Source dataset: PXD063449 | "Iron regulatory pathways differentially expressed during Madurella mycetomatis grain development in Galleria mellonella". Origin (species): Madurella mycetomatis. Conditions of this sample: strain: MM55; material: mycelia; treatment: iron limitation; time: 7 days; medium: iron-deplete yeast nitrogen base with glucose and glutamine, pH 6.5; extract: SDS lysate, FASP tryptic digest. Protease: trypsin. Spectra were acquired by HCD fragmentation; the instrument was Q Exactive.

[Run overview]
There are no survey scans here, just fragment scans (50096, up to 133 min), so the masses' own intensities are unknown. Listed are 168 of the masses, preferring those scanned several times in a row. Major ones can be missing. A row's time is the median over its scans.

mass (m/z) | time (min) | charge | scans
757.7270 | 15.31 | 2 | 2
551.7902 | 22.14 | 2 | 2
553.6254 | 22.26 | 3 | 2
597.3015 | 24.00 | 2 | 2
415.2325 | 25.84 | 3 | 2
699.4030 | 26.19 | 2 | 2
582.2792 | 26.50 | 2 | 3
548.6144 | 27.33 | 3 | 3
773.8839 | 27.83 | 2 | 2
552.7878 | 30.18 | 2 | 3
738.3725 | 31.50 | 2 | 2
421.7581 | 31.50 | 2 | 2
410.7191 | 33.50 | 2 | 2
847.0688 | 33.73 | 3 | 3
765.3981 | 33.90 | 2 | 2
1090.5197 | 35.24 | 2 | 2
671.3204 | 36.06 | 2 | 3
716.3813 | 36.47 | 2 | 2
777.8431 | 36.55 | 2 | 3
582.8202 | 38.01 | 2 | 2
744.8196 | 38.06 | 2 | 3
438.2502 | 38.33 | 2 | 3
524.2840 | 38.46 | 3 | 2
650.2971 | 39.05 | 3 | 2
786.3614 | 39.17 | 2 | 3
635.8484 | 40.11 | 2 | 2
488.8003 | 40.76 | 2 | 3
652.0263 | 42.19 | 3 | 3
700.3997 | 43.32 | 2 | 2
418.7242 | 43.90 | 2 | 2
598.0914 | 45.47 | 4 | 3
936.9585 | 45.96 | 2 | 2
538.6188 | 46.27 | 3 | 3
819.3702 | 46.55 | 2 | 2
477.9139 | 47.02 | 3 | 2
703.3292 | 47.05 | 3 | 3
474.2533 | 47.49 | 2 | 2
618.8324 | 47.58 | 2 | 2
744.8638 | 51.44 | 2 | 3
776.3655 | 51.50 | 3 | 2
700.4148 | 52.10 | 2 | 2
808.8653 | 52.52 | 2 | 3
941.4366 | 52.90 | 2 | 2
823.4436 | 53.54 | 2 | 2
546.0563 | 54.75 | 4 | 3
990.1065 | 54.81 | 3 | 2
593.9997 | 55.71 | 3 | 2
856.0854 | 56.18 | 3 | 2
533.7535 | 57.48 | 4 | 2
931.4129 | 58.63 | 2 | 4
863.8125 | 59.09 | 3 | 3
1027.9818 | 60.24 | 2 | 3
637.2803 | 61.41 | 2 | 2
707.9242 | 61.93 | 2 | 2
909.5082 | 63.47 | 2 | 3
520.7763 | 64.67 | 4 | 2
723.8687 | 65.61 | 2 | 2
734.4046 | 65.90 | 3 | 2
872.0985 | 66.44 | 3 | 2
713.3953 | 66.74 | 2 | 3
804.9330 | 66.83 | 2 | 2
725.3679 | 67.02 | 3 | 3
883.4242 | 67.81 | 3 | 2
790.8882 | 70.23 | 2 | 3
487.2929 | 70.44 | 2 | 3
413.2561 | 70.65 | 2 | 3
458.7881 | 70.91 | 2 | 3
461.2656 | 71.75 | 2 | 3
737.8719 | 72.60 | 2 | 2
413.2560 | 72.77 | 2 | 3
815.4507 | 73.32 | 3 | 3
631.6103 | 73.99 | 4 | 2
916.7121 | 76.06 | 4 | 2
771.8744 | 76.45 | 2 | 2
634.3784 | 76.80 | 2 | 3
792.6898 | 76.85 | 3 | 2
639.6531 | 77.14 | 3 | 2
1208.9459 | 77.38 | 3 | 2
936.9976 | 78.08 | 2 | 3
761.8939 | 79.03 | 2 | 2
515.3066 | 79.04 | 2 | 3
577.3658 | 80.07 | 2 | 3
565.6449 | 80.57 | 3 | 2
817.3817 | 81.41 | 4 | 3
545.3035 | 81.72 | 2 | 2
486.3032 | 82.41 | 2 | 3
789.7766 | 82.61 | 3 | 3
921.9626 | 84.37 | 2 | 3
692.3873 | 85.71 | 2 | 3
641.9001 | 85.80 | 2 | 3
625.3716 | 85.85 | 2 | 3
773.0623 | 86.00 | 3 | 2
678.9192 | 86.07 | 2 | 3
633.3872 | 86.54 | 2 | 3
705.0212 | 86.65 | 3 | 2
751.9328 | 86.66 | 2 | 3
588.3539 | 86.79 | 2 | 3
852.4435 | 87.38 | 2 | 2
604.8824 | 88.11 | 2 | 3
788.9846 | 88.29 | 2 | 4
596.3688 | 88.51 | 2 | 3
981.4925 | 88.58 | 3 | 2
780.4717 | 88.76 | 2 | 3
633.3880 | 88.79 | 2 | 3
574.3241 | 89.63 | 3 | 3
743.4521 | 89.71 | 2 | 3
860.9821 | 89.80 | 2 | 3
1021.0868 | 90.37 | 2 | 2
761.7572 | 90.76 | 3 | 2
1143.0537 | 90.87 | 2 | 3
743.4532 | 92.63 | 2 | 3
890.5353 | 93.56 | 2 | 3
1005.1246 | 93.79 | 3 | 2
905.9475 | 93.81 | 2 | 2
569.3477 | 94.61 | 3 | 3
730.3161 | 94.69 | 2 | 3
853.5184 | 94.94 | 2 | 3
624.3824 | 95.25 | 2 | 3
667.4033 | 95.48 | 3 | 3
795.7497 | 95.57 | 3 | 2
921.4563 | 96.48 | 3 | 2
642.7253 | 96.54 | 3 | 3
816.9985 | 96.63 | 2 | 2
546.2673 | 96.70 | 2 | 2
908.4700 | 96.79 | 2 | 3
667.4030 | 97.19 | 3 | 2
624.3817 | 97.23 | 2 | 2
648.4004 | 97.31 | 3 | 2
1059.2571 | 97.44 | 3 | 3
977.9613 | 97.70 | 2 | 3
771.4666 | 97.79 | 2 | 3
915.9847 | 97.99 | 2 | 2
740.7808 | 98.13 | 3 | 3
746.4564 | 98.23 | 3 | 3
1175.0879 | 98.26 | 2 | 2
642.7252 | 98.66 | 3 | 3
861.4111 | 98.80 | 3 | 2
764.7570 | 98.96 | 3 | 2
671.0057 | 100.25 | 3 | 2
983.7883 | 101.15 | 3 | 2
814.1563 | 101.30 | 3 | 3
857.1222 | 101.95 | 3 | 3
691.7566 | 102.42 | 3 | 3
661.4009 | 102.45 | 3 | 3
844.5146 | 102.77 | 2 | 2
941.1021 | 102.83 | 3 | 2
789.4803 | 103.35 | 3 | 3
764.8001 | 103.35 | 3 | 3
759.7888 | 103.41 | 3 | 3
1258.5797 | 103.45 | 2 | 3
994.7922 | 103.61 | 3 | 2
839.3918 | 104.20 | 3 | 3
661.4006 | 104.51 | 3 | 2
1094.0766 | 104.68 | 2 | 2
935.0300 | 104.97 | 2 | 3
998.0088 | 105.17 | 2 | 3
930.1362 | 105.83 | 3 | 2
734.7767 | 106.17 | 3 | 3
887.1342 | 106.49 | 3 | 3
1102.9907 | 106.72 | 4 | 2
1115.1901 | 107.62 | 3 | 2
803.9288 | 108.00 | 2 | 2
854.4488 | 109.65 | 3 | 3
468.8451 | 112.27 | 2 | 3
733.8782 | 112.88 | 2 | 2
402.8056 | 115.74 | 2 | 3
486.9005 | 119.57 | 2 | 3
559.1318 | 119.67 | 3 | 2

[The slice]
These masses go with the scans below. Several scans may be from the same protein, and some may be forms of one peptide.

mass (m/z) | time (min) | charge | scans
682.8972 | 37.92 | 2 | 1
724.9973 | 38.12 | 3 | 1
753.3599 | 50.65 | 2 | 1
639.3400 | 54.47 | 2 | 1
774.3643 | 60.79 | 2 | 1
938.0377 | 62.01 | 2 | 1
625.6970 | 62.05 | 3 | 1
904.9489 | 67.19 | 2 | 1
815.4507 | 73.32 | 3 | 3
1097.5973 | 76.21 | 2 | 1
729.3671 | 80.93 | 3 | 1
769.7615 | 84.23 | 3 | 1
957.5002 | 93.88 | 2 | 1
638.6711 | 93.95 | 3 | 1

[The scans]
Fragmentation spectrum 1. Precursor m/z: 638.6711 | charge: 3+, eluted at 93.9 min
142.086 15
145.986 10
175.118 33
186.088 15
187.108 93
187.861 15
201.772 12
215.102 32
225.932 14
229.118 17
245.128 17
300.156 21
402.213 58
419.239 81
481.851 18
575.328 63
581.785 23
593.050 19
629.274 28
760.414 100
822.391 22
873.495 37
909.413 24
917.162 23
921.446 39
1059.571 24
Potential peptides:
#1 DVEGDLLLADIGQGVPFR [90%]
Peak labels:
- 175.118: y1
- 186.088: internal GQ
- 187.108: a2
- 215.102: b2
- 229.118: internal VE
- 245.128: internal PF
- 300.156: internal LAD
- 402.213: y3-NH3
- 419.239: y3
- 575.328: y5
- 629.274: b6
- 760.414: y7
- 873.495: y8
- 1059.571: y10

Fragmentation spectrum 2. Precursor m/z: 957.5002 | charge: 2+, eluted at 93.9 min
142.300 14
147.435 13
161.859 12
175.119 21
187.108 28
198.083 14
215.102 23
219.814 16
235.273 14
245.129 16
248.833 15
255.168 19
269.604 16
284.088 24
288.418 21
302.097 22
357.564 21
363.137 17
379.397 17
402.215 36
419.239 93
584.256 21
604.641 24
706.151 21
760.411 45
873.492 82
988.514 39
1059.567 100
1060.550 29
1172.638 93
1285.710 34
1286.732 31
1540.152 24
Same neutral mass as scan 1, in a different charge state and at about the same time. The peaks in common include that scan's b2, y1, y3, y7, y8 and y10.
Potential peptides:
#1 DVEGDLLLADIGQGVPFR [99%]
Peak labels:
- 175.119: y1
- 187.108: a2
- 215.102: b2
- 245.129: internal PF
- 284.088: internal EGD-H2O
- 302.097: internal EGD
- 402.215: y3-NH3
- 419.239: y3
- 760.411: y7
- 873.492: y8
- 988.514: y9
- 1059.567: y10
- 1172.638: y11
- 1285.710: y12

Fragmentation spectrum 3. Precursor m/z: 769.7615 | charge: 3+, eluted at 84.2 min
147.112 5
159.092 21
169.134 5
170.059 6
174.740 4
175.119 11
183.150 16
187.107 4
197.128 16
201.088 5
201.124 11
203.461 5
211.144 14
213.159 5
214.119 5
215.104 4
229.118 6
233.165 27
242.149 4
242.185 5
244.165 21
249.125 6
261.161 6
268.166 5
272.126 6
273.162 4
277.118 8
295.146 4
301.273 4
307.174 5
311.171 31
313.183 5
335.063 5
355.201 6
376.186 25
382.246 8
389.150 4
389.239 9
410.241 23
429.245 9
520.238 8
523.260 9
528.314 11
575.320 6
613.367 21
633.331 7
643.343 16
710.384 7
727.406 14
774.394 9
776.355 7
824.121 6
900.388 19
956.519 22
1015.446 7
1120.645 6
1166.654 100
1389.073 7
Potential peptides:
#1 LGFDSIPVNVVPITQNPVIER [90%]
Peak labels:
- 175.119: y1
- 311.171: internal PVN
- 355.201: y6-H2O^2
- 410.241: internal PVNV
- 520.238: b5
- 575.320: y10-NH3^2
- 613.367: y5
- 633.331: b6
- 710.384: y6-NH3
- 727.406: y6
- 956.519: y8
- 1166.654: y10

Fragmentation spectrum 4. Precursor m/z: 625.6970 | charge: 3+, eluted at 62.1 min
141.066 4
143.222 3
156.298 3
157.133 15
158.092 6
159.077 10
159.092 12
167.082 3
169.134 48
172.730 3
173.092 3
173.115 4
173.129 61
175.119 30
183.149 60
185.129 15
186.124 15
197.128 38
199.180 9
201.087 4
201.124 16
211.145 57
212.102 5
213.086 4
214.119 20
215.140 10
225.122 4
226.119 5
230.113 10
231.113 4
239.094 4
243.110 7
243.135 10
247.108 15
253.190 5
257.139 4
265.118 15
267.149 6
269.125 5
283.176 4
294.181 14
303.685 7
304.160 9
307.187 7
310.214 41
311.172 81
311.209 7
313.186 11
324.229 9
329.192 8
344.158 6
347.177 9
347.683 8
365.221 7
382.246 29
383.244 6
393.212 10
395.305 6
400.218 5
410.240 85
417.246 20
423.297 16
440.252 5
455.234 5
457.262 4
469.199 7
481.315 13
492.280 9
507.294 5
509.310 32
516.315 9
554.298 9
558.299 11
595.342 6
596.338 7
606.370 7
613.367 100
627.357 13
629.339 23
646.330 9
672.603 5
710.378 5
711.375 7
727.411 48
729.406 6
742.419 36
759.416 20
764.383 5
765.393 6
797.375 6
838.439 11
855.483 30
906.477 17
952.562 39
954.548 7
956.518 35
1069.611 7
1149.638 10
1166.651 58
Against scan 3, the neutral mass is about 432.19 Da lighter. Recurring here: that scan's y1, y5, y6, y8 and y10.
Potential peptides:
#1 SIPVNVVPITQNPVIER [99%]
Peak labels:
- 158.092: y1-NH3
- 173.129: a2
- 175.119: y1
- 201.124: b2
- 304.160: y2
- 307.187: y5^2
- 310.214: internal IPV
- 311.172: internal PVN
- 313.186: internal VNV
- 344.158: internal TQN
- 400.218: y3-NH3
- 410.240: internal PVNV
- 417.246: y3
- 440.252: internal PITQ
- 509.310: internal PVNVV
- 516.315: y4
- 596.338: y5-NH3
- 613.367: y5
- 710.378: y6-NH3
- 727.411: y6
- 838.439: y7-NH3
- 956.518: y8
- 1069.611: y9
- 1149.638: y10-NH3
- 1166.651: y10

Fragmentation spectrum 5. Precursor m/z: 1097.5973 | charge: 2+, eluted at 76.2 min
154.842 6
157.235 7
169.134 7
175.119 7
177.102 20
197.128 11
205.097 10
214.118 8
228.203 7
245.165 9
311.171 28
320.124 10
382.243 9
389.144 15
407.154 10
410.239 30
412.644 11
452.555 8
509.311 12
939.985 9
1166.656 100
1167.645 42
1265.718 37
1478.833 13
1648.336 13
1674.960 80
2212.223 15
Against scan 3, the neutral mass is about 113.08 Da lighter. Recurring here: that scan's y1 and y10. Shifted by that mass: that scan's b5 to 407.154 (b4 here).
Potential peptides:
#1 GFDSIPVNVVPITQNPVIER [90%]
Peak labels:
- 169.134: internal PV-CO
- 175.119: y1
- 177.102: a2
- 197.128: internal PV
- 205.097: b2
- 214.118: internal VN
- 311.171: internal PVN
- 320.124: b3
- 389.144: b4-H2O
- 407.154: b4
- 410.239: internal PVNV
- 509.311: internal PVNVV
- 1166.656: y10
- 1265.718: y11
- 1478.833: y13
- 1674.960: y15

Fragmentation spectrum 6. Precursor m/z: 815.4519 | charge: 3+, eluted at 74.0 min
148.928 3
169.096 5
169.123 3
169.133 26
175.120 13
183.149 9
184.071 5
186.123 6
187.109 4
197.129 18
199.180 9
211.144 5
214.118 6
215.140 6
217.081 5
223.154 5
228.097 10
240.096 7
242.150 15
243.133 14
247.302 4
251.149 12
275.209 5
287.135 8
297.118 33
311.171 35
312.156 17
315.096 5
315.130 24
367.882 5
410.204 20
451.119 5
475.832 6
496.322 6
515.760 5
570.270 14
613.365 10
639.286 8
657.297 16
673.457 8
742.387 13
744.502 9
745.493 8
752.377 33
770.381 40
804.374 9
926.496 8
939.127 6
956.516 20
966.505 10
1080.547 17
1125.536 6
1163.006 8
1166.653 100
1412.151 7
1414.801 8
Compared with scan 3, the neutral mass is about 137.07 Da heavier. Shared peaks include scan 3's y1, y5, y8 and y10. Shifted by that mass: scan 3's b5 to 657.297 (b6 here).
Potential peptides:
#1 HLGFDSIPVNVVPITQNPVIER [90%]
Peak labels:
- 169.133: internal PV-CO
- 175.120: y1
- 183.149: internal IP-CO
- 186.123: internal VN-CO
- 197.129: internal PV
- 211.144: internal IP
- 214.118: internal VN
- 215.140: internal IT
- 223.154: a2
- 243.133: internal IE
- 251.149: b2
- 287.135: y2-NH3
- 311.171: internal PVN
- 570.270: b5
- 613.365: y5
- 639.286: b6-H2O
- 657.297: b6
- 742.387: a7
- 752.377: b7-H2O
- 770.381: b7
- 956.516: y8
- 966.505: b9
- 1080.547: b10
- 1166.653: y10

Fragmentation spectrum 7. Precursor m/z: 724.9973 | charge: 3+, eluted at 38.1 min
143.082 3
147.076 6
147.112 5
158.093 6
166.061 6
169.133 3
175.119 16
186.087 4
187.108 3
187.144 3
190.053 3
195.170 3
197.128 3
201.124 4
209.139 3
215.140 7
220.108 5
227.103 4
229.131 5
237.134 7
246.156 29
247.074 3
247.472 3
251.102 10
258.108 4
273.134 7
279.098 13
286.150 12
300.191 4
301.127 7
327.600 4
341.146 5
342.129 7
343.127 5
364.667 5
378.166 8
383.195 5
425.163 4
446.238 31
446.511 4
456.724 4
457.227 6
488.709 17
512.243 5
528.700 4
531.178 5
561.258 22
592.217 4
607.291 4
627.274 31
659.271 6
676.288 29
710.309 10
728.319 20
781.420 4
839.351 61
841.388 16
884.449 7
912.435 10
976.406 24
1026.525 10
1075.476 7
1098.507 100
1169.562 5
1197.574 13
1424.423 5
Potential peptides:
#1 [Acetyl]-SRPEDTLAADVHYDDAEAR [99%]
Peak labels:
- 143.082: internal AA
- 158.093: y1-NH3
- 175.119: y1
- 187.144: internal TL-CO
- 197.128: internal TL-H2O
- 209.139: internal VH-CO
- 215.140: internal TL
- 227.103: internal PE
- 229.131: y2-NH3
- 237.134: internal VH
- 246.156: y2
- 251.102: internal YD-CO
- 258.108: internal AAD
- 273.134: internal HY-CO
- 279.098: internal YD
- 286.150: b2
- 301.127: internal HY
- 342.129: internal PED
- 364.667: b6^2
- 446.238: y4
- 456.724: b8^2
- 488.709: y8^2
- 512.243: b4
- 561.258: y5
- 627.274: b5
- 659.271: y6-NH3
- 676.288: y6
- 710.309: b6-H2O
- 728.319: b6
- 839.351: y7
- 841.388: b7
- 884.449: a8
- 912.435: b8
- 976.406: y8
- 1075.476: y9
- 1098.507: b10
- 1197.574: b11

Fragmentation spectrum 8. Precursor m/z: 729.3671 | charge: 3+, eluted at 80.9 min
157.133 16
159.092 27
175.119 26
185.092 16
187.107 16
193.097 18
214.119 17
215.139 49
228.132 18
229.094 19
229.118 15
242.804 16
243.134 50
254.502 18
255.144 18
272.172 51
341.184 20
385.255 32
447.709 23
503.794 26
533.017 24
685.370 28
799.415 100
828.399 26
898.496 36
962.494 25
Potential peptides:
#1 IETPDKDLDNFVNNWLPR [90%]
Peak labels:
- 159.092: immonium W
- 175.119: y1
- 214.119: internal VN
- 215.139: a2
- 229.094: internal NN
- 229.118: internal DL
- 243.134: b2
- 255.144: y2-NH3
- 272.172: y2
- 341.184: internal PDK
- 385.255: y3
- 685.370: y5
- 799.415: y6
- 898.496: y7

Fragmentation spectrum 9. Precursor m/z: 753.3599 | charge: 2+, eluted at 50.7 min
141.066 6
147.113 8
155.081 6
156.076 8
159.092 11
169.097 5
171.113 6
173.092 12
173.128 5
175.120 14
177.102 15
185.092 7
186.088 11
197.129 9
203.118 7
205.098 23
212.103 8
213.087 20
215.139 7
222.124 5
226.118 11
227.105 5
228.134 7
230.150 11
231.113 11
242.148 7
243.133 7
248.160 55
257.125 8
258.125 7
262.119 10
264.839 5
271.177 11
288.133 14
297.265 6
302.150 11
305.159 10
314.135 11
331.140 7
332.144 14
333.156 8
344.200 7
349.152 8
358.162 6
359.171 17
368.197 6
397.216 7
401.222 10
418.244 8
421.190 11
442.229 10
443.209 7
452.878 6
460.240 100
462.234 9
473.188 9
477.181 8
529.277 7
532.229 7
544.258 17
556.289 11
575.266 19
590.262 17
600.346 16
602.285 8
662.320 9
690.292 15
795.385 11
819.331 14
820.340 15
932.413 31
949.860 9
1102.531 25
Potential peptides:
#1 AGFGAGLLEDDPDTK [99%]
Peak labels:
- 147.113: y1
- 186.088: internal GAG
- 230.150: y2-H2O
- 242.148: internal AGL
- 248.160: y2
- 258.125: b3-H2O
- 262.119: internal GFG
- 305.159: a4
- 314.135: internal PDT
- 333.156: b4
- 358.162: internal LED
- 442.229: y4-H2O
- 443.209: b6-H2O
- 460.240: y4
- 473.188: internal LEDD
- 556.289: b7-H2O
- 575.266: y5
- 690.292: y6
- 819.331: y7
- 820.340: y7 M+1
- 932.413: y8
- 1102.531: y10

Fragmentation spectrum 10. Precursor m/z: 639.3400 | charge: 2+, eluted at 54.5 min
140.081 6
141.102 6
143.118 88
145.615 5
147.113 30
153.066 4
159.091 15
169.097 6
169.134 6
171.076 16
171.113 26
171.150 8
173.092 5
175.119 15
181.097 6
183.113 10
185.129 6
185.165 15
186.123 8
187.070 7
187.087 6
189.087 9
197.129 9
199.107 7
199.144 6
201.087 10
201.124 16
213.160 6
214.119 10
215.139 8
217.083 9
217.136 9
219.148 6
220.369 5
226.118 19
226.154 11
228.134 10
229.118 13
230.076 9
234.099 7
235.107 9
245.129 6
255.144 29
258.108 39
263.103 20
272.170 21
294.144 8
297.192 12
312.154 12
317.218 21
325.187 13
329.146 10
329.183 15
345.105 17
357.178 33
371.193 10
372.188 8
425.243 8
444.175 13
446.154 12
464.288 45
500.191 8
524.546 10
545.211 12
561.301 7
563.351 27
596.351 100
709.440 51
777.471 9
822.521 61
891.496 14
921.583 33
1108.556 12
Potential peptides:
#1 GITDDNVVFGIK [85%]
Peak labels:
- 143.118: a2
- 147.113: y1
- 171.113: b2
- 317.218: y3
- 329.146: internal DNV
- 345.105: internal DDN
- 444.175: internal DDNV
- 446.154: internal TDDN
- 464.288: y4
- 563.351: y5
- 891.496: y8
Probable co-eluting peptide: GAEVVLIPAGVPR (2+), giving y1 175.119, b3 258.108, y2 272.170, b4 357.178, y6 596.351, y8 822.521, y9 921.583

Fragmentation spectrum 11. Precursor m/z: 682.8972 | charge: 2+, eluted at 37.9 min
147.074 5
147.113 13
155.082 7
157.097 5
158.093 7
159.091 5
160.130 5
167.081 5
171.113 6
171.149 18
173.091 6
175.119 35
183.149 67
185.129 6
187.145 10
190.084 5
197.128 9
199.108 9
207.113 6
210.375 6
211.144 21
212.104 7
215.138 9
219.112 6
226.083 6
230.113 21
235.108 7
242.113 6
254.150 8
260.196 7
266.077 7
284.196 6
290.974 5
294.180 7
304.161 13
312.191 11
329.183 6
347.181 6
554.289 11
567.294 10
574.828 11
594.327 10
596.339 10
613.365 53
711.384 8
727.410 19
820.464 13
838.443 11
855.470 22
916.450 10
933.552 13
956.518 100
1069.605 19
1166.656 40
Compared with scan 4, this peptide measures about 510.29 Da lighter. Shared peaks include that scan's y1, y2, y5, y6, y8, y9 and y10.
Potential peptides:
#1 VVPITQNPVIER [99%]
Peak labels:
- 158.093: y1-NH3
- 171.149: a2
- 175.119: y1
- 183.149: internal PI-CO
- 187.145: internal IT-CO
- 197.128: internal VP
- 211.144: internal PI
- 212.104: internal NP
- 215.138: internal IT
- 230.113: internal TQ
- 294.180: internal PIT-H2O
- 304.161: y2
- 312.191: internal PIT
- 574.828: y10-H2O^2
- 596.339: y5-NH3
- 613.365: y5
- 727.410: y6
- 838.443: y7-NH3
- 855.470: y7
- 956.518: y8
- 1069.605: y9
- 1166.656: y10

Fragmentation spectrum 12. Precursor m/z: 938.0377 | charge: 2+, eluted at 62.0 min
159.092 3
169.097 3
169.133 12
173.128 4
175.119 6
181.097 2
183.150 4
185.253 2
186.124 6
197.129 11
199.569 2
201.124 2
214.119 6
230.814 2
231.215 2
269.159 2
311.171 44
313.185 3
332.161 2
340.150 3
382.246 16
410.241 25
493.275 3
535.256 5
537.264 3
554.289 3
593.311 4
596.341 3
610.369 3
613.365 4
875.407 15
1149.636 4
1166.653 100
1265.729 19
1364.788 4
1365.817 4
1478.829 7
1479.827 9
The same neutral mass as scan 4, at another charge and at about the same time. Recurring here: scan 4's b2, y1, y5 and y10.
Potential peptides:
#1 SIPVNVVPITQNPVIER [90%]
Peak labels:
- 169.133: internal PV-CO
- 173.128: a2
- 175.119: y1
- 186.124: internal VN-CO
- 197.129: internal PV
- 201.124: b2
- 214.119: internal VN
- 311.171: internal PVN
- 313.185: internal VNV
- 410.241: internal PVNV
- 493.275: b5-H2O
- 596.341: y5-NH3
- 613.365: y5
- 1149.636: y10-NH3
- 1166.653: y10
- 1265.729: y11
- 1364.788: y12
- 1478.829: y13
- 1479.827: y13 M+1

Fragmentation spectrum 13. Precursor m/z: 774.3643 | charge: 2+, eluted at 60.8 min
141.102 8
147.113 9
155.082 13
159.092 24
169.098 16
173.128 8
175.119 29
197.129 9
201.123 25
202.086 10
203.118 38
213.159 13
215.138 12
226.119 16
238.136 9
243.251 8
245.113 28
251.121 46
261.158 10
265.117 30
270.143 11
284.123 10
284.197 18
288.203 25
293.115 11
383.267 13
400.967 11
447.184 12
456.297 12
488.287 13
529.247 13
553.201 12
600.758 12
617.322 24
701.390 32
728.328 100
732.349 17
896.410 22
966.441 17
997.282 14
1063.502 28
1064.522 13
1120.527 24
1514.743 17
Potential peptides:
#1 FMFGPAYDEAEIR at M+2 [90%]
Peak labels:
- 175.119: y1
- 226.119: internal GPA
- 251.121: a2
- 288.203: y2
- 447.184: internal PAYD
- 488.287: y4
- 617.322: y5
- 732.349: y6
- 966.441: y8
- 1063.502: y9
- 1120.527: y10

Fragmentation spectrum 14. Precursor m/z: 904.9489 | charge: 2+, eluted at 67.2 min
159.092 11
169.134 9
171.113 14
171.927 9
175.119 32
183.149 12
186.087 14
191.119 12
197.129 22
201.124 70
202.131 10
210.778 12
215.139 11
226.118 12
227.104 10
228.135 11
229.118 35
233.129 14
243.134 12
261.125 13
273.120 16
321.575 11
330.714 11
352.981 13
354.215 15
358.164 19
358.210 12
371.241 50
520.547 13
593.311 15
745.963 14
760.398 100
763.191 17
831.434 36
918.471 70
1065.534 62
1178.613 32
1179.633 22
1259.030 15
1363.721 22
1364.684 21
Potential peptides:
#1 DLESGQLFSAPYEPVR at M+1 [99%]
Peak labels:
- 169.134: internal PV-CO
- 175.119: y1
- 186.087: internal GQ
- 197.129: internal PV
- 201.124: a2
- 215.139: internal LE-CO
- 227.104: internal EP
- 229.118: b2
- 233.129: internal PY-CO
- 243.134: internal LE
- 261.125: internal PY
- 273.120: internal SGQ
- 354.215: y3-NH3
- 358.164: b3
- 371.241: y3
- 760.398: y6
- 831.434: y7
- 918.471: y8
- 1065.534: y9
- 1178.613: y10

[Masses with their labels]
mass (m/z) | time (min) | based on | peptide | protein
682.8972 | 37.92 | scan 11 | VVPITQNPVIER | 40S ribosomal protein S17 (A0A175VUW6)
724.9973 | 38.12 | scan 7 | [Acetyl]-SRPEDTLAADVHYDDAEAR | 18S rRNA (Guanine(1575)-N(7))-methyltransferase (A0A175VU51)
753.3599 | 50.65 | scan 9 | AGFGAGLLEDDPDTK | 18S rRNA (Guanine(1575)-N(7))-methyltransferase (A0A175VU51)
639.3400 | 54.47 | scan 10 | GITDDNVVFGIK | Cellobionic acid phosphorylase (A0A175W6Z5)
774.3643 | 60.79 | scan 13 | FMFGPAYDEAEIR at M+2 | Cellobionic acid phosphorylase (A0A175W6Z5)
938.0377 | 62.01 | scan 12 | SIPVNVVPITQNPVIER | 40S ribosomal protein S17 (A0A175VUW6)
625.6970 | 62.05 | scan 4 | SIPVNVVPITQNPVIER | 40S ribosomal protein S17 (A0A175VUW6)
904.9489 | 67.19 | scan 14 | DLESGQLFSAPYEPVR at M+1 | Cellobionic acid phosphorylase (A0A175W6Z5)
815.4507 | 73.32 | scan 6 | HLGFDSIPVNVVPITQNPVIER | 40S ribosomal protein S17 (A0A175VUW6)
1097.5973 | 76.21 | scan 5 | GFDSIPVNVVPITQNPVIER | 40S ribosomal protein S17 (A0A175VUW6)
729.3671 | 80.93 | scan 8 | IETPDKDLDNFVNNWLPR | Cellobionic acid phosphorylase (A0A175W6Z5)
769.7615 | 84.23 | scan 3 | LGFDSIPVNVVPITQNPVIER | 40S ribosomal protein S17 (A0A175VUW6)
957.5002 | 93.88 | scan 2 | DVEGDLLLADIGQGVPFR | 18S rRNA (Guanine(1575)-N(7))-methyltransferase (A0A175VU51)
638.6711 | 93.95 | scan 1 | DVEGDLLLADIGQGVPFR | 18S rRNA (Guanine(1575)-N(7))-methyltransferase (A0A175VU51)

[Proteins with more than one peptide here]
- Scans 1, 2, 7 and 9: 3 peptides of 18S rRNA (Guanine(1575)-N(7))-methyltransferase (MMYC01_208190, A0A175VU51). These scans cover residues 2-20, 95-112 and 181-195 of its 280 residues.
- Scans 3, 4, 5, 6, 11 and 12: 5 peptides of 40S ribosomal protein S17 (MMYC01_209231, A0A175VUW6). These scans cover residues 114-135 of its 147 residues.
- Scans 8, 10, 13 and 14: 4 peptides of Cellobionic acid phosphorylase (MMYC01_204701, A0A175W6Z5). These scans cover residues 90-105, 276-288, 320-337 and 544-555 of its 792 residues.